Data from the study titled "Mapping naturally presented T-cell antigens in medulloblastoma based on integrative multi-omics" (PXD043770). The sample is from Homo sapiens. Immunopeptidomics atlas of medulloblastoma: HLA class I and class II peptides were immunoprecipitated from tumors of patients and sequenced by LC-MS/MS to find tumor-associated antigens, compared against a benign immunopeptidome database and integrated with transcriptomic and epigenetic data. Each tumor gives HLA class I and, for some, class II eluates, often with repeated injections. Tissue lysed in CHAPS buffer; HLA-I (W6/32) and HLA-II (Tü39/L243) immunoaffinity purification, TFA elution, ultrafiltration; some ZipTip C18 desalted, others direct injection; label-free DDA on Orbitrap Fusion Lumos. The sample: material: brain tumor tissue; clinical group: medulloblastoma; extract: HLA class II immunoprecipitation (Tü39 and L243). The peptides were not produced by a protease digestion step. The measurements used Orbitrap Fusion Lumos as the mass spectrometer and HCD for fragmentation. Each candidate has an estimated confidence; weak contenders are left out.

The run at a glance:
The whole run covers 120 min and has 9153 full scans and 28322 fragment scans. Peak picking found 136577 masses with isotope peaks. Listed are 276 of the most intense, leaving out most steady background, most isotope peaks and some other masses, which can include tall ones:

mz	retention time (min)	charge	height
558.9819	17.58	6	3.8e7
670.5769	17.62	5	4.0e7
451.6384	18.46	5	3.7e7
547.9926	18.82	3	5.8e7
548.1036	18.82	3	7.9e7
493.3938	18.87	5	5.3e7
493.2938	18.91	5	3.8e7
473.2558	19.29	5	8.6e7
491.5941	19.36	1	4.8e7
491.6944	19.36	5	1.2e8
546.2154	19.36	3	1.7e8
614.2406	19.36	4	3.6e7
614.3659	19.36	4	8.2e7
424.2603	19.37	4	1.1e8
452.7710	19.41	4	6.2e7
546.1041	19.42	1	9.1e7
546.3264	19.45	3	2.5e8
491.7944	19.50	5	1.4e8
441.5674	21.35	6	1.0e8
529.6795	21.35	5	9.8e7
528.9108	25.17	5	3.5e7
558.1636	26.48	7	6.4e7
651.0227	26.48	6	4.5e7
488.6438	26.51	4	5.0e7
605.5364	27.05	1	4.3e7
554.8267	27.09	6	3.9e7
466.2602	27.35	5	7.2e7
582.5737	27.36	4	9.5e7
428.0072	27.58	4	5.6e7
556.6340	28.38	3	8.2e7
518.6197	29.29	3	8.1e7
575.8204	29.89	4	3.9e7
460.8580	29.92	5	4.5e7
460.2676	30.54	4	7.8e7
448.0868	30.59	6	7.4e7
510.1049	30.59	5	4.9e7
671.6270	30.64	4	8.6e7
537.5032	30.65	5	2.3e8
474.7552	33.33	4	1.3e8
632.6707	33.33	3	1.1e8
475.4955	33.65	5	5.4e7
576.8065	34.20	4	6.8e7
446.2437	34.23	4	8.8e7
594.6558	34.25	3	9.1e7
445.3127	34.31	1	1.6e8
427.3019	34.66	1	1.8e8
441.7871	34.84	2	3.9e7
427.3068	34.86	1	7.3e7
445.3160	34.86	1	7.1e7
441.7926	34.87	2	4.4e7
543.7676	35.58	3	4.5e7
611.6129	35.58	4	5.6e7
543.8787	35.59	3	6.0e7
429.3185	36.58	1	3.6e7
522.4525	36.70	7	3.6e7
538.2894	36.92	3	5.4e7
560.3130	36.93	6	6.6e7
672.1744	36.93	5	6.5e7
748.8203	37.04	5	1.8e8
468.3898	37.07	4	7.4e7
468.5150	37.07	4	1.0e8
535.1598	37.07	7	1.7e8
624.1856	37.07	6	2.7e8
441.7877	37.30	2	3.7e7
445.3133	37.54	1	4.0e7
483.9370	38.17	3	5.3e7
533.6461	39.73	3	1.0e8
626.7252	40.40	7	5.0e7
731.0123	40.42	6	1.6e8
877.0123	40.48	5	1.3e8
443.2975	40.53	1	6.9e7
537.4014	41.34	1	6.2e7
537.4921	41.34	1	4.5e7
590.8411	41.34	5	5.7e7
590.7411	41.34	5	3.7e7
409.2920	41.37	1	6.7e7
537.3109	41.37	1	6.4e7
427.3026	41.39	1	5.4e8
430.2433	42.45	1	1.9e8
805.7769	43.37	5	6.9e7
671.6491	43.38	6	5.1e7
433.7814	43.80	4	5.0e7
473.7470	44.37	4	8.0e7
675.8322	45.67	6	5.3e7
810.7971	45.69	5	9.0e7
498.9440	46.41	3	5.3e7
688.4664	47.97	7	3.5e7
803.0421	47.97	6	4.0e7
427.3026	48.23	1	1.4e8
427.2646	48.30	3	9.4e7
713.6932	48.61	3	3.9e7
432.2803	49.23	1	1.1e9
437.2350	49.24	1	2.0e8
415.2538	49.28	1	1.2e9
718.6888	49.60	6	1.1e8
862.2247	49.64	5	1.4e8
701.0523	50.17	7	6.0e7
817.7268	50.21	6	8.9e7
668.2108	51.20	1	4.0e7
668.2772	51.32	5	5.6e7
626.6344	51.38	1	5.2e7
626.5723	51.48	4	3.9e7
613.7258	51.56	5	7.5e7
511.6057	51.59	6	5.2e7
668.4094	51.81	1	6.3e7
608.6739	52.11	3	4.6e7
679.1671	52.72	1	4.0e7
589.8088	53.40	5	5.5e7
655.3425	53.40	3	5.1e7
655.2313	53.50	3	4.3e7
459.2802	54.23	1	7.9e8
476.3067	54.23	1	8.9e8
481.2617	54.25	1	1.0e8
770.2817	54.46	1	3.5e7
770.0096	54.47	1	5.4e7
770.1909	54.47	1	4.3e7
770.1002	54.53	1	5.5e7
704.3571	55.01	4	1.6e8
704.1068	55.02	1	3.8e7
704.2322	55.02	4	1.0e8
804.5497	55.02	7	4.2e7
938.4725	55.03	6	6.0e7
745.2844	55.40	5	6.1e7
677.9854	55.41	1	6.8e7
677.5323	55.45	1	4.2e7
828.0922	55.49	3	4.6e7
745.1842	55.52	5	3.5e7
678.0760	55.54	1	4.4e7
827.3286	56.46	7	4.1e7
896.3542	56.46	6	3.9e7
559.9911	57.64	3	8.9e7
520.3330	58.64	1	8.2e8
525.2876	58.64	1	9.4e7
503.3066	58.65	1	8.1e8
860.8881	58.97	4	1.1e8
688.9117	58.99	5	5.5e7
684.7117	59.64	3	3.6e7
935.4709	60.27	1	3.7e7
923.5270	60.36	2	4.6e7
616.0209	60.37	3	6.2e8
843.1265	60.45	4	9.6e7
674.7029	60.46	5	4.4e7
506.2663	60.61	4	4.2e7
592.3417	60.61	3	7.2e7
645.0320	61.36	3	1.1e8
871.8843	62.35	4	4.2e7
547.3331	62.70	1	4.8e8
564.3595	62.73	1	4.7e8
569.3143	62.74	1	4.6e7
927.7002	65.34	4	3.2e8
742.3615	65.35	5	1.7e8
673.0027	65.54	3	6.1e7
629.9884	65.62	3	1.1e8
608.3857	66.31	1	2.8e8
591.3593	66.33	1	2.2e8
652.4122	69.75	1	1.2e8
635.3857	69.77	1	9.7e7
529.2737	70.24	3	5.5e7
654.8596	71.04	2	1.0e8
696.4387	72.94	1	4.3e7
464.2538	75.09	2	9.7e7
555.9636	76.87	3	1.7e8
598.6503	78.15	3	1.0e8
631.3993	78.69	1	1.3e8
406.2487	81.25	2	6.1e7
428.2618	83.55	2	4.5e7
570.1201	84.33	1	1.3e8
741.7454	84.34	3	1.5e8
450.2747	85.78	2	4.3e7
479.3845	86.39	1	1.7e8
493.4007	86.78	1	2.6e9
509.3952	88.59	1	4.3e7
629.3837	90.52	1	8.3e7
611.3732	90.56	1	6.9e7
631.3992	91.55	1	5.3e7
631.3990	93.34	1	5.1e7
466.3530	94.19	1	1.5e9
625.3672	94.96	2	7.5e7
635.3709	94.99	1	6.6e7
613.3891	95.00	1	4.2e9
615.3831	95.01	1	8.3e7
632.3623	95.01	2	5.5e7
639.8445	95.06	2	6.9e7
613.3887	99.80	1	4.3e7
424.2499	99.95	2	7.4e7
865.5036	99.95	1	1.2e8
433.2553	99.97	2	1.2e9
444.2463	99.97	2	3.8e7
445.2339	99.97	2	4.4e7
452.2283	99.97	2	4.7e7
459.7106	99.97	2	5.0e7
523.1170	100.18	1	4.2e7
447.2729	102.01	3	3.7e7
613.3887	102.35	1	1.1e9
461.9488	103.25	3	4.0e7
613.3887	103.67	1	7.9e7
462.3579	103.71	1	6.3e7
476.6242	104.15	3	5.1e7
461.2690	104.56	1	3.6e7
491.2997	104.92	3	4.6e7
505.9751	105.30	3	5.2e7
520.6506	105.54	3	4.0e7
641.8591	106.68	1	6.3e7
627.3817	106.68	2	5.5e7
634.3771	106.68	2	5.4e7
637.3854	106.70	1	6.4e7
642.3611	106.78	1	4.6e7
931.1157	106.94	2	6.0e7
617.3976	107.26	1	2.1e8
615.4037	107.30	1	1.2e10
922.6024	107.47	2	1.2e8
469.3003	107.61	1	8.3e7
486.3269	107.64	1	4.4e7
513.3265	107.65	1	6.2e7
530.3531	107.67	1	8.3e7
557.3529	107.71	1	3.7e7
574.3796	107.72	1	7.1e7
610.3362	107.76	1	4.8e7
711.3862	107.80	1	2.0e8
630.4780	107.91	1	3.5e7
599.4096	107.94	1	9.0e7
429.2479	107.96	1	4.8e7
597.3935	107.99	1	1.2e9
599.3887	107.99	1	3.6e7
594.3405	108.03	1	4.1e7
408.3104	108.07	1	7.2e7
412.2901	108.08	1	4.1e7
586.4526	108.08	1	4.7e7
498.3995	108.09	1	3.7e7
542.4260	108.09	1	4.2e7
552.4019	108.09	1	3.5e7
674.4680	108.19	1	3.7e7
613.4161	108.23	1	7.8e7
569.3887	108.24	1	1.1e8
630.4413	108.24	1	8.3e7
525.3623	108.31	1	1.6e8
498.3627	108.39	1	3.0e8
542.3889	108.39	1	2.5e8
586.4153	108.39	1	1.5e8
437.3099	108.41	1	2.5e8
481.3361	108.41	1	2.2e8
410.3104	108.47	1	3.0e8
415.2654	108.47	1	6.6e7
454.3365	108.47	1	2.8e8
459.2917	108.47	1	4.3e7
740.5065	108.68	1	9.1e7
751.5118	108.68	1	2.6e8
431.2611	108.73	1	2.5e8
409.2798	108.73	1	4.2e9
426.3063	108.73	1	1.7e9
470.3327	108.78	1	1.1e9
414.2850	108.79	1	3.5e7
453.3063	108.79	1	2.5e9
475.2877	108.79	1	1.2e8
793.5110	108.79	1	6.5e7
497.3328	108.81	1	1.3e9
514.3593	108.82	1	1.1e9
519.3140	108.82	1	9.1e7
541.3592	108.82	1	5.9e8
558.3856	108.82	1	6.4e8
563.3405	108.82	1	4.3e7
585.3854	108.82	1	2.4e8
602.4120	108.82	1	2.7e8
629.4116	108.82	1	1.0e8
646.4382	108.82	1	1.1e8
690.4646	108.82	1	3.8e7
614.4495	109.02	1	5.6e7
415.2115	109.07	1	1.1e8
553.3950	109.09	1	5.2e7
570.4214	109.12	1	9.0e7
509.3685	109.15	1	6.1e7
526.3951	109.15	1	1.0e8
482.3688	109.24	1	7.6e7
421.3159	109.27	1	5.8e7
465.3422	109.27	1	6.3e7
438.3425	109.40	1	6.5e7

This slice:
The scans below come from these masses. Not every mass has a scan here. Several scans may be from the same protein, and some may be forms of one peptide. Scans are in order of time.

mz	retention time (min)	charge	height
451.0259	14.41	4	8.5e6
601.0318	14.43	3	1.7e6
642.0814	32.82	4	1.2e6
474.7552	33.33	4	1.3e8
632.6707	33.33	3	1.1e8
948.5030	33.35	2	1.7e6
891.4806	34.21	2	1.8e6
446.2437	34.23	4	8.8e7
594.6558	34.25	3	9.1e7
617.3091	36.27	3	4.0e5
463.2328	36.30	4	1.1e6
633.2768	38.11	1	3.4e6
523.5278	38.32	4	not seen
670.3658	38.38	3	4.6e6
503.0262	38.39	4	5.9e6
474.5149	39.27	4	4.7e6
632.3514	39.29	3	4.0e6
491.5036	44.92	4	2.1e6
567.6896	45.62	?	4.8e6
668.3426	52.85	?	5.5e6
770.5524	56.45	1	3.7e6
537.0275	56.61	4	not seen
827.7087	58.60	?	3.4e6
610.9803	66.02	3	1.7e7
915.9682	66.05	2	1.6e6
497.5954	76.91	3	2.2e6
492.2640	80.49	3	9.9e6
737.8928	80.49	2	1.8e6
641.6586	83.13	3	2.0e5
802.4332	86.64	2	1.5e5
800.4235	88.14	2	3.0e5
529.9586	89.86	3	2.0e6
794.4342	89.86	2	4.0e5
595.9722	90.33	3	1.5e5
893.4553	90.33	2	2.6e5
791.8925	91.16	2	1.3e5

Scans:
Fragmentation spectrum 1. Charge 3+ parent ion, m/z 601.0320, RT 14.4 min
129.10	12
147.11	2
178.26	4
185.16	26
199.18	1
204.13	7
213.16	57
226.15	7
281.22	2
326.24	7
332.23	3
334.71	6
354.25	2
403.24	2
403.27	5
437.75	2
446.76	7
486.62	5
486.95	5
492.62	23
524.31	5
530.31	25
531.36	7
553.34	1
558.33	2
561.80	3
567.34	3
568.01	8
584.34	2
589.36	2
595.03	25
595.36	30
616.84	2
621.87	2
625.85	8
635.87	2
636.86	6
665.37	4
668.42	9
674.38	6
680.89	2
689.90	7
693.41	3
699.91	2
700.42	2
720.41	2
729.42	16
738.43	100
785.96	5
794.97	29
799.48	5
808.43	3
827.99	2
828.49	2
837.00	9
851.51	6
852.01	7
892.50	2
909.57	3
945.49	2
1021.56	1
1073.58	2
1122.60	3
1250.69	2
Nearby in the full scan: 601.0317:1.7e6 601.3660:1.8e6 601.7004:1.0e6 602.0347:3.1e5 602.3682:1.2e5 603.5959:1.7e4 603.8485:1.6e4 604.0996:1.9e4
Ion assignments: 147.11 [y1 +K]; 204.13 [y2 +G]; 332.23 [y3 +K]; 403.27 [y4 +A]; 531.36 [y5 +K]; 668.42 [y6 +H]; 334.71 [y6++]; 403.24 [y7++ +H]; 892.50 [y8 +S]; 446.76 [y8++]; 1021.56 [y9 +E]; 1122.60 [y10 +T]; 561.80 [y10++]; 1250.69 [y11 +K]; 625.85 [y11++]; 689.90 [y12++ +K]; 738.43 [y13++ +P]; 492.62 [y13+++]; 794.97 [y14++ +L]; 530.31 [y14+++]; 851.51 [y15++ +L]; 568.01 [y15+++]; 213.16 [b2 +VL]; 326.24 [b3 +L]; 909.57 [b8]; 567.34 [b10++ +SH]; 635.87 [b11++ +H]; 699.91 [b12++ +K]; 799.48 [b14++ +AK]; 827.99 [b15++ +G]; 129.10 [y1-H2O]; 437.75 [y8-H2O++]; 616.84 [y11-H2O++]; 680.89 [y12-H2O++]; 729.42 [y13-H2O++]; 785.96 [y14-H2O++]; 558.33 [b10-H2O++]; 185.16 [a2]; 595.03 [parent-H2O+++]; 226.15 [internal PK]; 354.25 [internal PKK]; 584.34 [internal PKKTE]; 595.36 [parent-H2O+++ iso1]; 700.42 [b12++ iso1]; 828.49 [b15++ iso1]; 852.01 [y15++ iso1]
Top hit: VLLPKKTESHHKAKGK 99%

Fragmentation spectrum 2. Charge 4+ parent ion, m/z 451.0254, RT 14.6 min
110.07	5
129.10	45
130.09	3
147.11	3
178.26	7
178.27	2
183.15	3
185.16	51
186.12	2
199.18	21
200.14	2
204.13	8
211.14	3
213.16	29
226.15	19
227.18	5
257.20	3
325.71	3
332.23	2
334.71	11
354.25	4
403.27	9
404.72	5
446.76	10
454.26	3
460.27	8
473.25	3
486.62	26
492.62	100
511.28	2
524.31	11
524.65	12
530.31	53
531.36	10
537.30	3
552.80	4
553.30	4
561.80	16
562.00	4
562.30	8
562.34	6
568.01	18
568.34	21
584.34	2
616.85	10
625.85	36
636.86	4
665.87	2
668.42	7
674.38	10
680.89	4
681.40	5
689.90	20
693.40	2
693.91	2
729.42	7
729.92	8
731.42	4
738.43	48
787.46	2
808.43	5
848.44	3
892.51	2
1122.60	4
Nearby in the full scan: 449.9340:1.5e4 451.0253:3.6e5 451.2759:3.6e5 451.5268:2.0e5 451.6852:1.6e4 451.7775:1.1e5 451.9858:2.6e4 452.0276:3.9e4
The same neutral mass as scan 1, in a different charge state and at about the same time. Recurring here: that scan's y10, y10++, y11++, y12++, y13++, y13+++, y14+++ and y15+++.
Ion assignments: 147.11 [y1 +K]; 204.13 [y2 +G]; 332.23 [y3 +K]; 403.27 [y4 +A]; 531.36 [y5 +K]; 668.42 [y6 +H]; 334.71 [y6++]; 892.51 [y8 +SH]; 446.76 [y8++]; 511.28 [y9++ +E]; 1122.60 [y10 +T]; 561.80 [y10++]; 625.85 [y11++ +K]; 689.90 [y12++ +K]; 460.27 [y12+++]; 738.43 [y13++ +P]; 492.62 [y13+++]; 530.31 [y14+++ +L]; 568.01 [y15+++ +L]; 213.16 [b2 +VL]; 129.10 [y1-H2O]; 130.09 [y1-NH3]; 186.12 [y2-H2O]; 552.80 [y10-H2O++]; 616.85 [y11-H2O++]; 680.89 [y12-H2O++]; 729.42 [y13-H2O++]; 185.16 [a2]; 183.15 [internal LP-CO]; 199.18 [internal LL-CO]; 200.14 [internal KA]; 211.14 [internal LP]; 226.15 [internal PK]; 227.18 [internal LL]; 257.20 [internal KK]; 354.25 [internal PKK]; 584.34 [internal PKKTE]; 110.07 [immonium H]; 553.30 [y10-H2O++ iso1]; 568.34 [y15+++ iso1]; 681.40 [y12-H2O++ iso1]; 729.92 [y13-H2O++ iso1]
Top hit: VLLPKKTESHHKAKGK 99%

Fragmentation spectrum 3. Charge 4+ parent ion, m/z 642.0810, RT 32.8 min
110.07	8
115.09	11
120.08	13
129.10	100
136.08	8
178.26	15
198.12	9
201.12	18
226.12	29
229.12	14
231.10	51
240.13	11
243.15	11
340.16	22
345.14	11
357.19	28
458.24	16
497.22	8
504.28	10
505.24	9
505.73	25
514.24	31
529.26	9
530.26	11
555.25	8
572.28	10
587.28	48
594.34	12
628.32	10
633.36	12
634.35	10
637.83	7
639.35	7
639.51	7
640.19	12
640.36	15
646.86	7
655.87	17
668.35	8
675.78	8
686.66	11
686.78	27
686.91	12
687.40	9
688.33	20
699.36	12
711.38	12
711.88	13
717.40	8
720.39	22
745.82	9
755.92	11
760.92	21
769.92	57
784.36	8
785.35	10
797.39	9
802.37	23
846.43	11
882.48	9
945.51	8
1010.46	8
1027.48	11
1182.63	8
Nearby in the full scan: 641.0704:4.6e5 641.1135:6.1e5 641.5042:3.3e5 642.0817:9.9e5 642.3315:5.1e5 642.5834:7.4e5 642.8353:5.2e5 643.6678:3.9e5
Ion assignments: 231.10 [y2 +PD]; 345.14 [y3 +N]; 530.26 [y5 +GK]; 587.28 [y6 +G]; 688.33 [y7 +T]; 802.37 [y8 +N]; 1027.48 [y10 +PQ]; 514.24 [y10++]; 229.12 [b2 +VE]; 529.26 [b5 +KGD]; 699.36 [b7 +VA]; 846.43 [b8 +F]; 945.51 [b9 +V]; 720.39 [b13++]; 769.92 [b14++ +V]; 882.48 [b16++ +PQ]; 784.36 [y8-H2O]; 785.35 [y8-NH3]; 1010.46 [y10-NH3]; 505.24 [y10-H2O++]; 505.73 [y10-NH3++]; 711.38 [b13-H2O++]; 760.92 [b14-H2O++]; 201.12 [a2]; 198.12 [internal PQ-CO]; 226.12 [internal PQ]; 243.15 [internal KN]; 340.16 [internal PQN]; 357.19 [internal GGKN]; 555.25 [internal PQNTGG]; 110.07 [immonium H]; 120.08 [immonium F]; 711.88 [b13-H2O++ iso1]
Top hit: VEKGDVAFVKHQTVPQNTGGKNPD 99%

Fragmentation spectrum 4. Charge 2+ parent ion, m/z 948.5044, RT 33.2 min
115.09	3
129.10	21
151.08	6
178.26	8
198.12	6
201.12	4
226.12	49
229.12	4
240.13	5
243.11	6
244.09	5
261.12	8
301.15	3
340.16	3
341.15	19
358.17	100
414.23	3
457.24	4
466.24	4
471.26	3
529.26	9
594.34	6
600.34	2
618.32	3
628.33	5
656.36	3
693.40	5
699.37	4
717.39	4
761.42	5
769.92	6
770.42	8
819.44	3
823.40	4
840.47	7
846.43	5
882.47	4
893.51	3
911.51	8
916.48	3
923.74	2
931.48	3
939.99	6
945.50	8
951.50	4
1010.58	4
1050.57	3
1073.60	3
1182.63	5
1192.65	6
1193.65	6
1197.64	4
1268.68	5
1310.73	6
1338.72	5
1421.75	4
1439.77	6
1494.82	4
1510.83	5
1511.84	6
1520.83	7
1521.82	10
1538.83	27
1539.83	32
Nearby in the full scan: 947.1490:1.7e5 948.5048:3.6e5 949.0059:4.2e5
Compared with scan 3, this peptide measures about 669.30 Da lighter. The peaks in common include scan 3's b2, b5, b7, b8, b9, b14++ and b16++. Shifted by that mass: scan 3's y10 to 358.17 (y3 here).
Ion assignments: 261.12 [y2 +QN]; 358.17 [y3 +P]; 457.24 [y4 +V]; 823.40 [y7 +HQT]; 951.50 [y8 +K]; 1050.57 [y9 +V]; 1197.64 [y10 +F]; 1268.68 [y11 +A]; 229.12 [b2 +VE]; 414.23 [b4 +KG]; 529.26 [b5 +D]; 628.33 [b6 +V]; 699.37 [b7 +A]; 846.43 [b8 +F]; 945.50 [b9 +V]; 1073.60 [b10 +K]; 1338.72 [b12 +HQ]; 1439.77 [b13 +T]; 1538.83 [b14 +V]; 769.92 [b14++]; 882.47 [b16++ +PQ]; 243.11 [y2-H2O]; 244.09 [y2-NH3]; 340.16 [y3-H2O]; 341.15 [y3-NH3]; 1192.65 [b11-H2O]; 1421.75 [b13-H2O]; 1520.83 [b14-H2O]; 1521.82 [b14-NH3]; 761.42 [b14-NH3++]; 201.12 [a2]; 1310.73 [a12]; 1510.83 [a14]; 939.99 [parent-NH3++]; 198.12 [internal PQ-CO]; 226.12 [internal PQ]; 301.15 [internal KGD]; 466.24 [internal HQTV]; 770.42 [b14++ iso1]; 1193.65 [b11-H2O iso1]; 1511.84 [a14 iso1]; 1539.83 [b14 iso1]
Top hit: VEKGDVAFVKHQTVPQN 99%

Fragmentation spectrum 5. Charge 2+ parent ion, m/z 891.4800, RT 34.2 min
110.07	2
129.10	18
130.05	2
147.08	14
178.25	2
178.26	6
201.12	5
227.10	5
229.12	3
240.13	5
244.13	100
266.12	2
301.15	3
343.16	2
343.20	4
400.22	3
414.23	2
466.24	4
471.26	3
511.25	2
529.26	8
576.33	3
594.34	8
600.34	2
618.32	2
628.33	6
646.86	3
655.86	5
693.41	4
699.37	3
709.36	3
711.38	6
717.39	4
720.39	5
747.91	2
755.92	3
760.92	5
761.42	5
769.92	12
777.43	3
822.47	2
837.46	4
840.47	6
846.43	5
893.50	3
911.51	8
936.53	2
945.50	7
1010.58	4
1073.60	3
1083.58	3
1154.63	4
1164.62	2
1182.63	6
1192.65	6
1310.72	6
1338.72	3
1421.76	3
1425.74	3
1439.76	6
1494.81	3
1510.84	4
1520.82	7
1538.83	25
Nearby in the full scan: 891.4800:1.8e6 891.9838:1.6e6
Against scan 4, the neutral mass is about 114.05 Da lighter. The peaks in common include scan 4's b7, b8, b9, b10, b12, b13, b14 and b14++. Moved by the same mass: that scan's y3 to 244.13 (y2 here), y4 to 343.20 (y3 here), y7 to 709.36 (y6 here), y8 to 837.46 (y7 here), y9 to 936.53 (y8 here).
Ion assignments: 147.08 [y1 +Q]; 244.13 [y2 +P]; 343.20 [y3 +V]; 709.36 [y6 +HQT]; 837.46 [y7 +K]; 936.53 [y8 +V]; 1154.63 [y10 +AF]; 1425.74 [y13 +GDV]; 777.43 [y14++ +K]; 229.12 [b2 +VE]; 414.23 [b4 +KG]; 529.26 [b5 +D]; 628.33 [b6 +V]; 699.37 [b7 +A]; 846.43 [b8 +F]; 945.50 [b9 +V]; 1073.60 [b10 +K]; 1338.72 [b12 +HQ]; 1439.76 [b13 +T]; 720.39 [b13++]; 1538.83 [b14 +V]; 769.92 [b14++]; 130.05 [y1-NH3]; 227.10 [y2-NH3]; 511.25 [b5-H2O]; 1192.65 [b11-H2O]; 1421.76 [b13-H2O]; 711.38 [b13-H2O++]; 1520.82 [b14-H2O]; 760.92 [b14-H2O++]; 201.12 [a2]; 1310.72 [a12]; 1510.84 [a14]; 266.12 [internal HQ]; 301.15 [internal KGD]; 343.16 [internal GDVA]; 400.22 [internal KGDV]; 466.24 [internal HQTV]; 110.07 [immonium H]; 761.42 [b14-H2O++ iso1]
Top hit: VEKGDVAFVKHQTVPQ 99%

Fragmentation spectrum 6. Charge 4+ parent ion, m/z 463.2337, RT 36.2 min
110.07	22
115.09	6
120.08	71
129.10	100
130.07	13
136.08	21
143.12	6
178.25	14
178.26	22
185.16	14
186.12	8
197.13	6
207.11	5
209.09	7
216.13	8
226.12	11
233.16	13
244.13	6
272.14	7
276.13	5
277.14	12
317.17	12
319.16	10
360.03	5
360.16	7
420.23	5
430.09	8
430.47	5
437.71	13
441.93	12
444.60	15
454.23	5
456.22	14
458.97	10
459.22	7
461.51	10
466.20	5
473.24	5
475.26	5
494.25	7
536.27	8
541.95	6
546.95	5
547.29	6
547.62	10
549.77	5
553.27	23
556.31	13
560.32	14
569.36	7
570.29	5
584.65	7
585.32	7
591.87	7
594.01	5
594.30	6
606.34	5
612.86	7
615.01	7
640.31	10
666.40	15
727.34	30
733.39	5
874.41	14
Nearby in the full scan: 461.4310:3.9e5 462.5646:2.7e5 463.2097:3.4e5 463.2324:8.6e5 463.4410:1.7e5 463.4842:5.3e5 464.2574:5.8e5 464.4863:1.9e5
Ion assignments: 319.16 [y3 +GKD]; 456.22 [y4 +H]; 553.27 [y5 +P]; 277.14 [y5++]; 640.31 [y6 +S]; 727.34 [y7 +S]; 874.41 [y8 +F]; 437.71 [y8++]; 494.25 [y9++ +L]; 536.27 [y14+++]; 244.13 [b2 +DK]; 549.77 [y10-NH3++]; 226.12 [b2-H2O]; 570.29 [b5-H2O]; 216.13 [a2]; 458.97 [parent-NH3++++]; 420.23 [internal PHGK]; 110.07 [immonium H]; 120.08 [immonium F]; 459.22 [parent-NH3++++ iso1]
Top hit: DKSKEFQLFSSPHGKD 98%

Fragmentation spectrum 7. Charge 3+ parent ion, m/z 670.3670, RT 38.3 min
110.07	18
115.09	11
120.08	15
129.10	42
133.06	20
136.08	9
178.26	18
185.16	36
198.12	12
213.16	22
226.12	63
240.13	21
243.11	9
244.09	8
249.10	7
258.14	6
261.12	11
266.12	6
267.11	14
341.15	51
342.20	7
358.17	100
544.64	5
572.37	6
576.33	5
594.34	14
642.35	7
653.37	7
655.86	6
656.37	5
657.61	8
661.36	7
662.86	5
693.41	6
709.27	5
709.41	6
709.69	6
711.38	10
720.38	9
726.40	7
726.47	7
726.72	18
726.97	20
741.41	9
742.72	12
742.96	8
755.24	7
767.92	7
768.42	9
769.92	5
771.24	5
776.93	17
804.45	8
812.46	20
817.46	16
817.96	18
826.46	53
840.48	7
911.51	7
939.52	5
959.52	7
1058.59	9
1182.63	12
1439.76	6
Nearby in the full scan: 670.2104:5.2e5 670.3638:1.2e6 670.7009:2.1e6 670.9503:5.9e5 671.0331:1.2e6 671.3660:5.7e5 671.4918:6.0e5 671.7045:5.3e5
Against scan 4, this peptide measures about 113.08 Da heavier. The peaks in common include scan 4's y2 and y3. Moved by the same mass: scan 4's b2 to 342.20 (b3 here), b5 to 642.35 (b6 here), b6 to 741.41 (b7 here), b8 to 959.52 (b9 here), b9 to 1058.59 (b10 here).
Ion assignments: 133.06 [y1 +N]; 261.12 [y2 +Q]; 358.17 [y3 +P]; 213.16 [b2 +LV]; 342.20 [b3 +E]; 642.35 [b6 +KGD]; 741.41 [b7 +V]; 959.52 [b9 +AF]; 1058.59 [b10 +V]; 726.40 [b13++ +KHQ]; 776.93 [b14++ +T]; 826.46 [b15++ +V]; 243.11 [y2-H2O]; 244.09 [y2-NH3]; 341.15 [y3-NH3]; 653.37 [b12-H2O++]; 767.92 [b14-H2O++]; 817.46 [b15-H2O++]; 185.16 [a2]; 198.12 [internal PQ-CO]; 226.12 [internal PQ]; 240.13 [internal EK-H2O]; 258.14 [internal EK]; 266.12 [internal HQ]; 110.07 [immonium H]; 120.08 [immonium F]; 768.42 [b14-H2O++ iso1]; 817.96 [b15-H2O++ iso1]
Top hit: LVEKGDVAFVKHQTVPQN 99%

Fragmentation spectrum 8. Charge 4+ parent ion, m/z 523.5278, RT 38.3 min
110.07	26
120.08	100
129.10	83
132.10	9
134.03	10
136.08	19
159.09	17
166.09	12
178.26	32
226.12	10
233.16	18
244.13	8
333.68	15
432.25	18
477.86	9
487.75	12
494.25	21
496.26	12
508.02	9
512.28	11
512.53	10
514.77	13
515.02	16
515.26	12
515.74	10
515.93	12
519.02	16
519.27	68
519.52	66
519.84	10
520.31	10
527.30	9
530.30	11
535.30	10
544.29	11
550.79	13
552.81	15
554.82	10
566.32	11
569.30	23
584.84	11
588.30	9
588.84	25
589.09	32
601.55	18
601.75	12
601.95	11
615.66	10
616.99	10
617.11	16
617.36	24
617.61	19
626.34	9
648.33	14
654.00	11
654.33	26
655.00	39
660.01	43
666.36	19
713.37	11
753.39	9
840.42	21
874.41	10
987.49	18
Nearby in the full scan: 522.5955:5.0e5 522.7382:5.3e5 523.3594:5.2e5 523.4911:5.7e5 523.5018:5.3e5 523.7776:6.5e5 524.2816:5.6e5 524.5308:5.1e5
Ion assignments: 132.10 [y1 +L]; 432.25 [y4 +GKD]; 569.30 [y5 +H]; 666.36 [y6 +P]; 333.68 [y6++]; 753.39 [y7 +S]; 840.42 [y8 +S]; 987.49 [y9 +F]; 494.25 [y9++]; 550.79 [y10++ +L]; 655.00 [y17+++]; 244.13 [b2 +KD]; 496.26 [b8++]; 552.81 [b9++ +L]; 626.34 [b10++ +F]; 713.37 [b12++ +SS]; 615.66 [b16+++]; 654.00 [b17+++ +D]; 226.12 [b2-H2O]; 487.75 [b8-NH3++]; 544.29 [b9-NH3++]; 519.02 [parent-H2O++++]; 519.27 [parent-NH3++++]; 110.07 [immonium H]; 120.08 [immonium F]; 519.52 [parent-NH3++++ iso1]
Top hit: KDKSKEFQLFSSPHGKDL 99%

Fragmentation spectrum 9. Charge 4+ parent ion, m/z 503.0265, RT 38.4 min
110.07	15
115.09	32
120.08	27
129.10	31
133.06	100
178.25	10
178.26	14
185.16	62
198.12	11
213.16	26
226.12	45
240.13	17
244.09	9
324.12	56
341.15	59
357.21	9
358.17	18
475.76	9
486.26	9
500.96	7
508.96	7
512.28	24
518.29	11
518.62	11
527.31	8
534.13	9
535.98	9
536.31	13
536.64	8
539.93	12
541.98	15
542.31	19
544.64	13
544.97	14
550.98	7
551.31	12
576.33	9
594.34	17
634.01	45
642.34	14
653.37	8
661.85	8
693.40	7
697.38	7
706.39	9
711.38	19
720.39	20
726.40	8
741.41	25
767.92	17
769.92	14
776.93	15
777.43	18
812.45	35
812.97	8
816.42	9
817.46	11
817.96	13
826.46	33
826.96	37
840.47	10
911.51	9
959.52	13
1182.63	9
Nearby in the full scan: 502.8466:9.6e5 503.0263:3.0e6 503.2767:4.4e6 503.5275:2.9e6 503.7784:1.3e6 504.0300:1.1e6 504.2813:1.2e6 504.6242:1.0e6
The same neutral mass as scan 7, in a different charge state and at about the same time. The peaks in common include scan 7's b6, b7, b9, b13++, b14++, b15++, y1 and y3.
Ion assignments: 133.06 [y1 +N]; 358.17 [y3 +PQ]; 213.16 [b2 +LV]; 642.34 [b6]; 741.41 [b7 +V]; 812.45 [b8 +A]; 959.52 [b9 +F]; 726.40 [b13++]; 776.93 [b14++ +T]; 518.29 [b14+++]; 826.46 [b15++ +V]; 551.31 [b15+++]; 244.09 [y2-NH3]; 341.15 [y3-NH3]; 653.37 [b12-H2O++]; 767.92 [b14-H2O++]; 817.46 [b15-H2O++]; 185.16 [a2]; 198.12 [internal PQ-CO]; 226.12 [internal PQ]; 357.21 [internal VEK]; 110.07 [immonium H]; 120.08 [immonium F]; 518.62 [b14+++ iso1]; 777.43 [b14++ iso1]; 817.96 [b15-H2O++ iso1]; 826.96 [b15++ iso1]
Top hit: LVEKGDVAFVKHQTVPQN 99%

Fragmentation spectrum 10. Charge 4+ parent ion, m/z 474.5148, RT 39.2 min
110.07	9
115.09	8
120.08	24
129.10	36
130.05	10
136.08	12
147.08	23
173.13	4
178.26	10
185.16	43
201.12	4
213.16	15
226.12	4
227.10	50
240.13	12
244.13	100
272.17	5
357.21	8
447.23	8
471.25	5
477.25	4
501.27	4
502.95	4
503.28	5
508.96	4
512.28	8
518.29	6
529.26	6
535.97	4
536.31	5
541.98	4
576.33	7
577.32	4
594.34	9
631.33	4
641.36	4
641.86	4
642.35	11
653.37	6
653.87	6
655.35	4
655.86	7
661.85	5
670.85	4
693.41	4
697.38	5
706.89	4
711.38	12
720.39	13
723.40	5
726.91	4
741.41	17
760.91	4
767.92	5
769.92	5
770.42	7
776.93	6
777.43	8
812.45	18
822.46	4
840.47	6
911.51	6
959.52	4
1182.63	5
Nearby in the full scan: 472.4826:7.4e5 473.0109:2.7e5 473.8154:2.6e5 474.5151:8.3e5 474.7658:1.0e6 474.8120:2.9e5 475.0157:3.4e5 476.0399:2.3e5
Against scan 5, the neutral mass is about 113.08 Da heavier. Recurring here: that scan's y1, y2 and y14++. Shifted by that mass, divided by the ion's charge: that scan's b5 to 642.35 (b6 here), b6 to 741.41 (b7 here), b7 to 812.45 (b8 here), b8 to 959.52 (b9 here), b13++ to 776.93 (b14++ here).
Ion assignments: 147.08 [y1 +Q]; 244.13 [y2 +P]; 777.43 [y14++]; 213.16 [b2 +LV]; 642.35 [b6]; 741.41 [b7 +V]; 812.45 [b8 +A]; 959.52 [b9 +F]; 776.93 [b14++]; 518.29 [b14+++]; 130.05 [y1-NH3]; 226.12 [y2-H2O]; 227.10 [y2-NH3]; 723.40 [b7-H2O]; 471.25 [b9-H2O++]; 653.37 [b12-H2O++]; 767.92 [b14-H2O++]; 185.16 [a2]; 173.13 [internal TV-CO]; 201.12 [internal TV]; 357.21 [internal VEK]; 110.07 [immonium H]; 120.08 [immonium F]; 653.87 [b12-H2O++ iso1]
Top hit: LVEKGDVAFVKHQTVPQ 99%

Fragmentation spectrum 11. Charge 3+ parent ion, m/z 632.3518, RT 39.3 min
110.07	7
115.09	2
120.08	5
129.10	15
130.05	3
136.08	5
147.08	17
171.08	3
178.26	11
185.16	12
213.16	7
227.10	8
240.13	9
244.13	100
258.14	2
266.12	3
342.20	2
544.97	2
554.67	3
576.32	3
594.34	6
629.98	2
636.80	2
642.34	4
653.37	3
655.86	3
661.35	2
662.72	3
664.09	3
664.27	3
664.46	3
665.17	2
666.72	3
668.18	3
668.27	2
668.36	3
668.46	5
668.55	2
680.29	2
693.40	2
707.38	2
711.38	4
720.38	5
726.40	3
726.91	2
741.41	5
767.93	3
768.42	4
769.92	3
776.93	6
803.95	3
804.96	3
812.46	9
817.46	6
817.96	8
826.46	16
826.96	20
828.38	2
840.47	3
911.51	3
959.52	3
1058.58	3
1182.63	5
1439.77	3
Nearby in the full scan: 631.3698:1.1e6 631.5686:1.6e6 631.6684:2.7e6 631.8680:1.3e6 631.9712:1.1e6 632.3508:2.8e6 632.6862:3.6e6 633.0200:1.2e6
The same neutral mass as scan 10, in a different charge state and at about the same time. The peaks in common include scan 10's b2, b6, b7, b8, b9, b14++, y1 and y2.
Ion assignments: 147.08 [y1 +Q]; 244.13 [y2 +P]; 213.16 [b2 +LV]; 342.20 [b3 +E]; 642.34 [b6 +KGD]; 741.41 [b7 +V]; 812.46 [b8 +A]; 959.52 [b9 +F]; 1058.58 [b10 +V]; 726.40 [b13++ +KHQ]; 776.93 [b14++ +T]; 826.46 [b15++ +V]; 130.05 [y1-NH3]; 227.10 [y2-NH3]; 653.37 [b12-H2O++]; 767.93 [b14-H2O++]; 817.46 [b15-H2O++]; 185.16 [a2]; 240.13 [internal EK-H2O]; 258.14 [internal EK]; 266.12 [internal HQ]; 110.07 [immonium H]; 120.08 [immonium F]; 768.42 [b14-H2O++ iso1]; 817.96 [b15-H2O++ iso1]; 826.96 [b15++ iso1]
Top hit: LVEKGDVAFVKHQTVPQ 99%

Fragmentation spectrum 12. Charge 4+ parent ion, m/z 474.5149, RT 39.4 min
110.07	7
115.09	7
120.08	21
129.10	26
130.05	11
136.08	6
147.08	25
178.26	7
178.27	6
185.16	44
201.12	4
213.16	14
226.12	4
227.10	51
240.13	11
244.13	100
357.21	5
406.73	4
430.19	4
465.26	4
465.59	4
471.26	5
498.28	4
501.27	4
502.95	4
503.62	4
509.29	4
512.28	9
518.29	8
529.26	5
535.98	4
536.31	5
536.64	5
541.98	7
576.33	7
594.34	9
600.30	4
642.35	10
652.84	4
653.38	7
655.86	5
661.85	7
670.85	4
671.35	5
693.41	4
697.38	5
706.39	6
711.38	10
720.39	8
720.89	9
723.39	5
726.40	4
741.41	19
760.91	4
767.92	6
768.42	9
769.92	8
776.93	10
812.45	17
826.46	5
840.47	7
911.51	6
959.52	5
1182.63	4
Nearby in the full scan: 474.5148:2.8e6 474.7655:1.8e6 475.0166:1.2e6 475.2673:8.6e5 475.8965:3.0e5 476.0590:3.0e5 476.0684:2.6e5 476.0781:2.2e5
The same precursor as scan 10 and at about the same time. Recurring here: that scan's b6, b7, b8, b9, b14++, b14+++, y1 and y2.
Ion assignments: 147.08 [y1 +Q]; 244.13 [y2 +P]; 213.16 [b2 +LV]; 642.35 [b6]; 741.41 [b7 +V]; 812.45 [b8 +A]; 406.73 [b8++]; 959.52 [b9 +F]; 726.40 [b13++]; 776.93 [b14++ +T]; 518.29 [b14+++]; 826.46 [b15++ +V]; 130.05 [y1-NH3]; 226.12 [y2-H2O]; 227.10 [y2-NH3]; 471.26 [b9-H2O++]; 767.92 [b14-H2O++]; 185.16 [a2]; 201.12 [internal TV]; 357.21 [internal VEK]; 430.19 [internal EKGD]; 110.07 [immonium H]; 120.08 [immonium F]; 768.42 [b14-H2O++ iso1]
Top hit: LVEKGDVAFVKHQTVPQ 99%

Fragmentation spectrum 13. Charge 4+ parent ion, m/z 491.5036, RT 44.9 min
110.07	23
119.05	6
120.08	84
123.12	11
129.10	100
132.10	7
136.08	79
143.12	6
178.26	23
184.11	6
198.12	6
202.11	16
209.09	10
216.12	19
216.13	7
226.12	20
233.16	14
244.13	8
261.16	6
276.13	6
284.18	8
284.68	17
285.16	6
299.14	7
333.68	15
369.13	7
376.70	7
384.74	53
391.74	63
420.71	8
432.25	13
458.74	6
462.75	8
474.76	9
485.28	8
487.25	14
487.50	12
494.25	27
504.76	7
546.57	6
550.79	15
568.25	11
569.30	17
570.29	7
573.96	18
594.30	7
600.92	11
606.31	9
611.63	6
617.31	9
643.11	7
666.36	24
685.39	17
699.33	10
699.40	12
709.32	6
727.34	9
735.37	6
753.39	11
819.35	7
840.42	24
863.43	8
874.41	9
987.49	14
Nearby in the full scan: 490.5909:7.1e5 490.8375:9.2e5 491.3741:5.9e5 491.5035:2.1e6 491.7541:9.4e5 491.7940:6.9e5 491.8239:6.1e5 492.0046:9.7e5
Relative to scan 6, the neutral mass is about 113.08 Da heavier. Recurring here: scan 6's b2. Shifted by that mass, divided by the ion's charge: scan 6's y3 to 432.25 (y4 here), y4 to 569.30 (y5 here), y5 to 666.36 (y6 here), y5++ to 333.68 (y6++ here), y6 to 753.39 (y7 here).
Ion assignments: 132.10 [y1 +L]; 432.25 [y4 +GKD]; 569.30 [y5 +H]; 285.16 [y5++]; 666.36 [y6 +P]; 333.68 [y6++]; 753.39 [y7 +S]; 840.42 [y8 +S]; 420.71 [y8++]; 987.49 [y9 +F]; 494.25 [y9++]; 550.79 [y10++ +L]; 573.96 [y15+++]; 462.75 [y16++++ +K]; 244.13 [b2 +DK]; 735.37 [b6]; 863.43 [b7 +Q]; 606.31 [y11-NH3++]; 226.12 [b2-H2O]; 570.29 [b5-H2O]; 216.13 [a2]; 487.25 [parent-NH3++++]; 110.07 [immonium H]; 120.08 [immonium F]; 487.50 [parent-NH3++++ iso1]
Top hit: DKSKEFQLFSSPHGKDL 99%

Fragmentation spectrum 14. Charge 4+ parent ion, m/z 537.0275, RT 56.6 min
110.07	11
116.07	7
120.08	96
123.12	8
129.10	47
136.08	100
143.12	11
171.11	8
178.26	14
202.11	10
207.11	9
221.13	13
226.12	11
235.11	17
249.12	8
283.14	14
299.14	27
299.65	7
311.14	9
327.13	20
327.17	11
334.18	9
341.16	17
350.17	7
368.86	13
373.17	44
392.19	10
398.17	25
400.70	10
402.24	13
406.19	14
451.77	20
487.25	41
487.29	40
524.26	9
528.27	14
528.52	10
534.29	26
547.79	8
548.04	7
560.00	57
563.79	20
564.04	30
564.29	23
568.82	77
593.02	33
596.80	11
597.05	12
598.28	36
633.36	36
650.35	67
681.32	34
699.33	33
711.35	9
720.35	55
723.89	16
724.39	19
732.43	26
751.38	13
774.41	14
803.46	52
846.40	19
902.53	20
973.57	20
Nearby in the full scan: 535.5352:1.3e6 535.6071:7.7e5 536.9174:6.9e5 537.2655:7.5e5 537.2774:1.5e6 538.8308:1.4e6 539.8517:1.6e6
Ion assignments: 406.19 [y4]; 534.29 [y5 +K]; 633.36 [y6 +V]; 732.43 [y7 +V]; 803.46 [y8 +A]; 402.24 [y8++]; 902.53 [y9 +V]; 451.77 [y9++]; 973.57 [y10 +A]; 487.29 [y10++]; 568.82 [y11++ +Y]; 650.35 [y12++ +Y]; 723.89 [y13++ +F]; 774.41 [y14++ +T]; 373.17 [b3 +KED]; 598.28 [b5 +PQ]; 299.65 [b5++]; 699.33 [b6 +T]; 350.17 [b6++]; 846.40 [b7 +F]; 681.32 [b6-H2O]; 341.16 [b6-H2O++]; 143.12 [internal AV-CO]; 171.11 [internal AV]; 207.11 [internal YA-CO]; 221.13 [internal TF-CO]; 226.12 [internal PQ]; 235.11 [internal YA]; 249.12 [internal TF]; 283.14 [internal FY-CO]; 299.14 [internal YY-CO]; 311.14 [internal FY]; 327.13 [internal YY]; 327.17 [internal PQT]; 334.18 [internal YAV]; 398.17 [internal YYA]; 120.08 [immonium F]; 136.08 [immonium Y]; 724.39 [y13++ iso1]
Top hit: KEDPQTFYYAVAVVKKDSG 99%

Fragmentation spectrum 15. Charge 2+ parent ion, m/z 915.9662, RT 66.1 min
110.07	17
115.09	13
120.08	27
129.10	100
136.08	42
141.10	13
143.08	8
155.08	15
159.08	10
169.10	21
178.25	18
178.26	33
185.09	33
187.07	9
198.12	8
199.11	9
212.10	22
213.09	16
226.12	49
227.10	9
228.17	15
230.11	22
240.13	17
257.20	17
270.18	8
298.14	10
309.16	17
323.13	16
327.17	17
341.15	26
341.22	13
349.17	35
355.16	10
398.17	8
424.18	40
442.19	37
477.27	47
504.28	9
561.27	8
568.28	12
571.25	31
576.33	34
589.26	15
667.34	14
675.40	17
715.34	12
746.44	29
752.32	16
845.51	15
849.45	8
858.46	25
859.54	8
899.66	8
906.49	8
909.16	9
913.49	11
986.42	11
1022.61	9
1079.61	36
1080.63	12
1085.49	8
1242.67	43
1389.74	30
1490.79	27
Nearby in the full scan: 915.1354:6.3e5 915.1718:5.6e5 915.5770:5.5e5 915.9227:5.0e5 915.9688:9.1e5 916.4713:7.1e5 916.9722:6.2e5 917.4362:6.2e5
Ion assignments: 349.17 [y3 +KDS]; 477.27 [y4 +K]; 576.33 [y5 +V]; 675.40 [y6 +V]; 746.44 [y7 +A]; 845.51 [y8 +V]; 1079.61 [y10 +YA]; 1242.67 [y11 +Y]; 1389.74 [y12 +F]; 1490.79 [y13 +T]; 858.46 [y15++ +PQ]; 213.09 [b2 +DP]; 341.15 [b3 +Q]; 442.19 [b4 +T]; 589.26 [b5 +F]; 752.32 [b6 +Y]; 986.42 [b8 +YA]; 1085.49 [b9 +V]; 849.45 [y15-H2O++]; 323.13 [b3-H2O]; 424.18 [b4-H2O]; 571.25 [b5-H2O]; 185.09 [a2]; 561.27 [a5]; 198.12 [internal PQ-CO]; 212.10 [internal QT-H2O]; 226.12 [internal PQ]; 228.17 [internal VK]; 230.11 [internal QT]; 257.20 [internal KK]; 270.18 [internal VAV]; 309.16 [internal PQT-H2O]; 327.17 [internal PQT]; 341.22 [internal AVAV]; 398.17 [internal YYA]; 120.08 [immonium F]; 136.08 [immonium Y]
Top hit: DPQTFYYAVAVVKKDS 99%

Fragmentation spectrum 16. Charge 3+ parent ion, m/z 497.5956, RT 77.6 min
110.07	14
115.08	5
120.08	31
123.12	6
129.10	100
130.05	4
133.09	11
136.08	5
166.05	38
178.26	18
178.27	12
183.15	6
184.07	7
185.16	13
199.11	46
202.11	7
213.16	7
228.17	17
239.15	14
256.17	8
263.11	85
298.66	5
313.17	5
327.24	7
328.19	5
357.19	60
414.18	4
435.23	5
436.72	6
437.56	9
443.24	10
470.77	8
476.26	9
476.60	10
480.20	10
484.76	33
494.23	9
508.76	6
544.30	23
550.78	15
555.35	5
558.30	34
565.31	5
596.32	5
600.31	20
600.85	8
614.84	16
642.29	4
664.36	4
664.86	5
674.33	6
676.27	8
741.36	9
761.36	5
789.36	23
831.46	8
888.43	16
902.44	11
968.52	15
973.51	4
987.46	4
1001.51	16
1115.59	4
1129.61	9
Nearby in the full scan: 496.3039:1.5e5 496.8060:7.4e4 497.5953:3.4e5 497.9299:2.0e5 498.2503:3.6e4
Ion assignments: 166.05 [y1 +M[Oxidation]]; 263.11 [y2 +P]; 789.36 [y6]; 228.17 [b2 +VK]; 327.24 [b3 +V]; 555.35 [b5 +LD]; 831.46 [b7 +FE]; 968.52 [b8 +H]; 484.76 [b8++]; 1115.59 [b9 +F]; 558.30 [b9++]; 614.84 [b10++ +L]; 199.11 [y2-CH4SO]; 596.32 [y5-CH4SO]; 987.46 [y8-CH4SO]; 476.26 [parent-CH4SO+++]; 328.19 [internal VLD]; 414.18 [internal FEH]; 110.07 [immonium H]; 120.08 [immonium F]; 476.60 [parent-CH4SO+++ iso1]
Top hit: VKVLDFEHFLPM[Oxidation] 99%

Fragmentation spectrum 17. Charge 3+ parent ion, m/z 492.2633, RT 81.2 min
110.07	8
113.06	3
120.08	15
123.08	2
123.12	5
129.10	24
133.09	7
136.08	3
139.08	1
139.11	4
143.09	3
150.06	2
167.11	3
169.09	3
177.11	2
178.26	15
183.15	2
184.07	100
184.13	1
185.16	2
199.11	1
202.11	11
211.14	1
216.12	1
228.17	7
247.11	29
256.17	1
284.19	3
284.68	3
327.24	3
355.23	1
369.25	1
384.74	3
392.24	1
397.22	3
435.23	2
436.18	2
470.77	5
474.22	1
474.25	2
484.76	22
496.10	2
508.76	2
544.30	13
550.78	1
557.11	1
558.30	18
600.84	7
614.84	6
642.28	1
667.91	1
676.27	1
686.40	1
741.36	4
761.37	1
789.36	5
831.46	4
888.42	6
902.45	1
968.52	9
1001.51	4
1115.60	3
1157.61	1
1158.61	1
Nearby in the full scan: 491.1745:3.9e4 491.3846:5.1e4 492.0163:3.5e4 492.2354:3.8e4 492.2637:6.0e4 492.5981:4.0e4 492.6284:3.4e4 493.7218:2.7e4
Against scan 16, this peptide measures about 16.00 Da lighter. Shared peaks include that scan's b2, b3, b7, b8, b8++, b9++ and b10++. Moved by the same mass: scan 16's y1 to 150.06, y2 to 247.11.
Ion assignments: 150.06 [y1 +M]; 247.11 [y2 +P]; 228.17 [b2 +VK]; 327.24 [b3 +V]; 831.46 [b7]; 968.52 [b8 +H]; 484.76 [b8++]; 558.30 [b9++ +F]; 614.84 [b10++ +L]; 211.14 [b2-NH3]; 110.07 [immonium H]; 120.08 [immonium F]
Top hit: VKVLDFEHFLPM 99%

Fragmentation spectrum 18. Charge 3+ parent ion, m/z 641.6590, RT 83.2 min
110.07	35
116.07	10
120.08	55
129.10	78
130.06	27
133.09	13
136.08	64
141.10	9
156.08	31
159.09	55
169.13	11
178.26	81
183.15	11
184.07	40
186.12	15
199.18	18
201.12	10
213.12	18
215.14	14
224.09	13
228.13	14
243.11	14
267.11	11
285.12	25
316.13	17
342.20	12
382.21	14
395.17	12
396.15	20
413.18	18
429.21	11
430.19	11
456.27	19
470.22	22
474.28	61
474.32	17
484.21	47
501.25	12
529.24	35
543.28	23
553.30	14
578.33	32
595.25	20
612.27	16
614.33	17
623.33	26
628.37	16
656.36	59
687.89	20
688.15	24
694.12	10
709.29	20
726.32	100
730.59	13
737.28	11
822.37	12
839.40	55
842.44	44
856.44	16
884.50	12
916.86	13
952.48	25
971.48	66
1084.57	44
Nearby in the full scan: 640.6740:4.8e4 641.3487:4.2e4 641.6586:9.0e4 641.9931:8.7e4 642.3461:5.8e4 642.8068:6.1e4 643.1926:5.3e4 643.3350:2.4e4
Ion assignments: 156.08 [y1 +H]; 285.12 [y2 +E]; 413.18 [y3 +Q]; 484.21 [y4 +A]; 612.27 [y5 +Q]; 726.32 [y6 +N]; 839.40 [y7 +L]; 952.48 [y8 +L]; 186.12 [b2 +GK]; 430.19 [b4 +ED]; 543.28 [b5 +L]; 656.36 [b6 +I]; 842.44 [b7 +W]; 971.48 [b8 +E]; 1084.57 [b9 +L]; 267.11 [y2-H2O]; 395.17 [y3-H2O]; 396.15 [y3-NH3]; 595.25 [y5-NH3]; 709.29 [y6-NH3]; 822.37 [y7-NH3]; 628.37 [a6]; 228.13 [internal LN]; 243.11 [internal NQ]; 316.13 [internal WE]; 342.20 [internal DLI]; 429.21 [internal IWE]; 110.07 [immonium H]; 159.09 [immonium W]
Top hit: GKEDLIWELLNQAQEH 99%

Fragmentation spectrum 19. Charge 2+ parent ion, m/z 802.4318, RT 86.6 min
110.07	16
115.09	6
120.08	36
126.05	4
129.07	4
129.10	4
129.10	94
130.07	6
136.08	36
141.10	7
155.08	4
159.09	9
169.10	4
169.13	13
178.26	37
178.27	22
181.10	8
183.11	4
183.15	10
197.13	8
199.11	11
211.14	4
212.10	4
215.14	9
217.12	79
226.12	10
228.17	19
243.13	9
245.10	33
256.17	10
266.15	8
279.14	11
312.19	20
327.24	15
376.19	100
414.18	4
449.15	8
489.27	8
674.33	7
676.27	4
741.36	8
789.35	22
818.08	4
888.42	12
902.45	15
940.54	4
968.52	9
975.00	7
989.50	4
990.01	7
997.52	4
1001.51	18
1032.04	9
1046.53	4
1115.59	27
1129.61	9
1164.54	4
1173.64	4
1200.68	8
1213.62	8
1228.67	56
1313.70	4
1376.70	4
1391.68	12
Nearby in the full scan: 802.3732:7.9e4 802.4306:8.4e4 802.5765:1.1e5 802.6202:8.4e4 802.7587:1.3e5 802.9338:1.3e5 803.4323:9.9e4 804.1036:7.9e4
Against scan 16, the neutral mass is about 113.08 Da heavier. Recurring here: that scan's b2, b3, b8 and b9. Shifted by that mass: that scan's y1 to 279.14 (y2 here), y2 to 376.19 (y3 here), y6 to 902.45 (y7 here).
Ion assignments: 279.14 [y2 +M[Oxidation]L]; 376.19 [y3 +P]; 489.27 [y4 +L]; 902.45 [y7 +EHF]; 1164.54 [y9 +DF]; 1376.70 [y11 +VL]; 228.17 [b2 +VK]; 327.24 [b3 +V]; 968.52 [b8]; 1115.59 [b9 +F]; 1228.67 [b10 +L]; 215.14 [y2-CH4SO]; 312.19 [y3-CH4SO]; 1213.62 [y10-CH4SO]; 211.14 [b2-NH3]; 1200.68 [a10]; 414.18 [internal FEH]; 110.07 [immonium H]; 120.08 [immonium F]
Top hit: VKVLDFEHFLPM[Oxidation]L 98%

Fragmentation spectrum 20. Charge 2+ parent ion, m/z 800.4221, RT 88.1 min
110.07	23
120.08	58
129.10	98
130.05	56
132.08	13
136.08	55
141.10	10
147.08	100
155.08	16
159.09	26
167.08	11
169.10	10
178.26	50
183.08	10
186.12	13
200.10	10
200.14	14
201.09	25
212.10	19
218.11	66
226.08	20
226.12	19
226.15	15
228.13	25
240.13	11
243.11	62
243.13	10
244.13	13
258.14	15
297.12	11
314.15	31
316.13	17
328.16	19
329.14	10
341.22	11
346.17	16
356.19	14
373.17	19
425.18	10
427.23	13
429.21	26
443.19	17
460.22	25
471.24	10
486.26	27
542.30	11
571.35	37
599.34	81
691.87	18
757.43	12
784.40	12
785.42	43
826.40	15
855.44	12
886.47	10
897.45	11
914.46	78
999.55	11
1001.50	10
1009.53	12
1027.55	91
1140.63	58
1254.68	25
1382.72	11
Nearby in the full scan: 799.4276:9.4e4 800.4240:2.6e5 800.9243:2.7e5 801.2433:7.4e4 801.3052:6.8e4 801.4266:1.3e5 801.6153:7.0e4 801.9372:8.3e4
Ion assignments: 147.08 [y1 +Q]; 218.11 [y2 +A]; 346.17 [y3 +Q]; 460.22 [y4 +N]; 1001.50 [y8]; 258.14 [b2 +KE]; 373.17 [b3 +D]; 486.26 [b4 +L]; 599.34 [b5 +I]; 785.42 [b6 +W]; 914.46 [b7 +E]; 1027.55 [b8 +L]; 1140.63 [b9 +L]; 1254.68 [b10 +N]; 1382.72 [b11 +Q]; 691.87 [b11++]; 130.05 [y1-NH3]; 200.10 [y2-H2O]; 201.09 [y2-NH3]; 328.16 [y3-H2O]; 329.14 [y3-NH3]; 443.19 [y4-NH3]; 240.13 [b2-H2O]; 1009.53 [b8-H2O]; 571.35 [a5]; 886.47 [a7]; 999.55 [a8]; 200.14 [internal LN-CO]; 228.13 [internal LN]; 243.11 [internal NQ]; 243.13 [internal EL]; 314.15 [internal NQA]; 316.13 [internal WE]; 341.22 [internal LLN]; 356.19 [internal LNQ]; 427.23 [internal LNQA]; 429.21 [internal IWE]; 471.24 [internal EDLI]; 542.30 [internal LIWE]; 159.09 [immonium W]
Top hit: KEDLIWELLNQAQ 99%

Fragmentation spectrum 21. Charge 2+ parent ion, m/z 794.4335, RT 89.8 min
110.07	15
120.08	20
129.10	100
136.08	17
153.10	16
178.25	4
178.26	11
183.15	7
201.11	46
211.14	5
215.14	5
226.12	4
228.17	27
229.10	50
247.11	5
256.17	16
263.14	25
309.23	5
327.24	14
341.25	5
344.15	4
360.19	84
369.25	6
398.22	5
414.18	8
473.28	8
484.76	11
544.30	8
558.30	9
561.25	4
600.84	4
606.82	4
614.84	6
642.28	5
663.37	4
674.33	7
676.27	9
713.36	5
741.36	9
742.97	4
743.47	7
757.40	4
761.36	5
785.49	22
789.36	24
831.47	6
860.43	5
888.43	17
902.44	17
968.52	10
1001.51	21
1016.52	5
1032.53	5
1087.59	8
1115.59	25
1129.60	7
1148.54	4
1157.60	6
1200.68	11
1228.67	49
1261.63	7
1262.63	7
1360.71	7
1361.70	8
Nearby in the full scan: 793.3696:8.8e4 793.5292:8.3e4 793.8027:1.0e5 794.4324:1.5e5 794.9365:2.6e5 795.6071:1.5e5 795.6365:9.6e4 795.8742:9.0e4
Relative to scan 19, this peptide measures about 16.00 Da lighter. Shared peaks include scan 19's b2, b3, b8, b9 and b10. Moved by the same mass: that scan's y2 to 263.14, y3 to 360.19, y4 to 473.28, y9 to 1148.54, y11 to 1360.71.
Ion assignments: 263.14 [y2 +ML]; 360.19 [y3 +P]; 473.28 [y4 +L]; 757.40 [y6 +HF]; 1148.54 [y9 +DFE]; 1261.63 [y10 +L]; 1360.71 [y11 +V]; 228.17 [b2 +VK]; 327.24 [b3 +V]; 831.47 [b7]; 968.52 [b8 +H]; 484.76 [b8++]; 1115.59 [b9 +F]; 558.30 [b9++]; 1228.67 [b10 +L]; 614.84 [b10++]; 663.37 [b11++ +P]; 211.14 [b2-NH3]; 309.23 [b3-H2O]; 1087.59 [a9]; 1200.68 [a10]; 341.25 [internal KVL]; 398.22 [internal HFL]; 414.18 [internal FEH]; 561.25 [internal FEHF]; 110.07 [immonium H]; 120.08 [immonium F]; 1262.63 [y10 iso1]; 1361.70 [y11 iso1]
Top hit: VKVLDFEHFLPML 99%

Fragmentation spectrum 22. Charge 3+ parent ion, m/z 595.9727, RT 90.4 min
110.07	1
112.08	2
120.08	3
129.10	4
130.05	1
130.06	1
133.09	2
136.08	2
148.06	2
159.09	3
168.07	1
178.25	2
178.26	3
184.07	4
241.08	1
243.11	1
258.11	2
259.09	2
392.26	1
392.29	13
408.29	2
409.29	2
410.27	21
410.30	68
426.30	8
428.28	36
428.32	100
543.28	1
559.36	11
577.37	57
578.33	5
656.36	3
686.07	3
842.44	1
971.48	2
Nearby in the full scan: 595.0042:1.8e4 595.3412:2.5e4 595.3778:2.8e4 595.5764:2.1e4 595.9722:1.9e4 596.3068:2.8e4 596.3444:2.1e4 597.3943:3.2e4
Against scan 18, the neutral mass is about 137.06 Da lighter. Shared peaks include that scan's b5, b6, b7 and b8. Shifted by that mass: scan 18's y2 to 148.06 (y1 here).
Ion assignments: 148.06 [y1 +E]; 543.28 [b5]; 656.36 [b6 +I]; 842.44 [b7 +W]; 971.48 [b8 +E]; 130.05 [y1-H2O]; 258.11 [y2-H2O]; 259.09 [y2-NH3]; 159.09 [immonium W]
Top hit: GKEDLIWELLNQAQE 90%

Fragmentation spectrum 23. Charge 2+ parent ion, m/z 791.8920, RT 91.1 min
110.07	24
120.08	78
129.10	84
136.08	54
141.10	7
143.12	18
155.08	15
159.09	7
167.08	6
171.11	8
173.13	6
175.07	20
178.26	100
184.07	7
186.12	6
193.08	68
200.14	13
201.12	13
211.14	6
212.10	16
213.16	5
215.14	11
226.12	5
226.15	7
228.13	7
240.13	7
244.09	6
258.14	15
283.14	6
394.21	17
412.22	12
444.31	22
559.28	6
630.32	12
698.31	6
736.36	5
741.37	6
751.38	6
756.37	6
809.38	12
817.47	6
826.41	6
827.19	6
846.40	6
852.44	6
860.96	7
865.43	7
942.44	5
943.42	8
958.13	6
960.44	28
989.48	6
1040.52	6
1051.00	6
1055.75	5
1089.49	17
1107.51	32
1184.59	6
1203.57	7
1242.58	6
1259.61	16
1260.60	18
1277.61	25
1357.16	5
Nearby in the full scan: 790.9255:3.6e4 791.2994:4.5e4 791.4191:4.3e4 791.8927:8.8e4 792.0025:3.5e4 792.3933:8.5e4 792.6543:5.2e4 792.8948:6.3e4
Ion assignments: 193.08 [y2 +SS]; 155.08 [b2 +GP]; 212.10 [b3 +G]; 412.22 [b5 +SL]; 559.28 [b6 +F]; 630.32 [b7 +A]; 846.40 [b9 +SE]; 960.44 [b10 +N]; 1107.51 [b11 +F]; 1277.61 [b13 +LG]; 175.07 [y2-H2O]; 394.21 [b5-H2O]; 942.44 [b10-H2O]; 943.42 [b10-NH3]; 1089.49 [b11-H2O]; 1203.57 [b12-NH3]; 1259.61 [b13-H2O]; 1260.60 [b13-NH3]; 143.12 [internal LG-CO]; 171.11 [internal LG]; 173.13 [internal SL-CO]; 201.12 [internal SL]; 240.13 [internal GSL-H2O]; 244.09 [internal EN]; 258.14 [internal GSL]; 120.08 [immonium F]
Top hit: GPGSLFASENFLGISS 99%

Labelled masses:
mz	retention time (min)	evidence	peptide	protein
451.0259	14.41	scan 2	VLLPKKTESHHKAKGK	H2AC4 (or a close relative)
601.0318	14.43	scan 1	VLLPKKTESHHKAKGK	H2AC4 (or a close relative)
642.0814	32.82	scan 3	VEKGDVAFVKHQTVPQNTGGKNPD	TF
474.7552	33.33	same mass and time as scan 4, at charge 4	VEKGDVAFVKHQTVPQN	TF
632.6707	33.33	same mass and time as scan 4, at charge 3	VEKGDVAFVKHQTVPQN	TF
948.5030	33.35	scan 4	VEKGDVAFVKHQTVPQN	TF
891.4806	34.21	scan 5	VEKGDVAFVKHQTVPQ	TF
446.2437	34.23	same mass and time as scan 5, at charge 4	VEKGDVAFVKHQTVPQ	TF
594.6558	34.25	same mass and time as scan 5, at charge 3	VEKGDVAFVKHQTVPQ	TF
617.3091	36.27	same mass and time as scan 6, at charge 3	DKSKEFQLFSSPHGKD	TF
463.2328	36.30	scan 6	DKSKEFQLFSSPHGKD	TF
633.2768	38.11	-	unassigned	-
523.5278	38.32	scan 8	KDKSKEFQLFSSPHGKDL	TF
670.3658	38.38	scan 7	LVEKGDVAFVKHQTVPQN	TF
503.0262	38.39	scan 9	LVEKGDVAFVKHQTVPQN	TF
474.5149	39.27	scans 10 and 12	LVEKGDVAFVKHQTVPQ	TF
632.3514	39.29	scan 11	LVEKGDVAFVKHQTVPQ	TF
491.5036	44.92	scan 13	DKSKEFQLFSSPHGKDL	TF
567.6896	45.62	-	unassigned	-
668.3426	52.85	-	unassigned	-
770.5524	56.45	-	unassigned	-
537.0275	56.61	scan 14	KEDPQTFYYAVAVVKKDSG	TF
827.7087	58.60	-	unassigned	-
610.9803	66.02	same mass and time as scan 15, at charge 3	DPQTFYYAVAVVKKDS	TF
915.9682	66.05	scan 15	DPQTFYYAVAVVKKDS	TF
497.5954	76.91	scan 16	VKVLDFEHFLPM[Oxidation]	MYL6
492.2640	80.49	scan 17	VKVLDFEHFLPM	MYL6
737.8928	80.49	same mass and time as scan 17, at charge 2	VKVLDFEHFLPM	MYL6
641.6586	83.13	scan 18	GKEDLIWELLNQAQEH	TF
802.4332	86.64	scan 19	VKVLDFEHFLPM[Oxidation]L	MYL6
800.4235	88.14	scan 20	KEDLIWELLNQAQ	TF
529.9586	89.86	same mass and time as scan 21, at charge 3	VKVLDFEHFLPML	MYL6
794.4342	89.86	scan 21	VKVLDFEHFLPML	MYL6
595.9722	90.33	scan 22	GKEDLIWELLNQAQE	TF
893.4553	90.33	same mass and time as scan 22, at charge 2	GKEDLIWELLNQAQE	TF
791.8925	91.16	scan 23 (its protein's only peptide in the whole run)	GPGSLFASENFLGISS	ZC3H7A (rests on one peptide)

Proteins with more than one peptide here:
- Scans 3, 4, 5, 6, 7, 8, 9, 10, 11, 12, 13, 14, 15, 18, 20 and 22: 13 peptides of Serotransferrin (TF, P02787). These scans cover residues 107-125, 277-292, 295-312 and 543-567 of its 698 residues.
- Scans 16, 17, 19 and 21: 2 peptides of Myosin light polypeptide 6 (MYL6, P60660). These scans cover residues 62-74 of its 151 residues.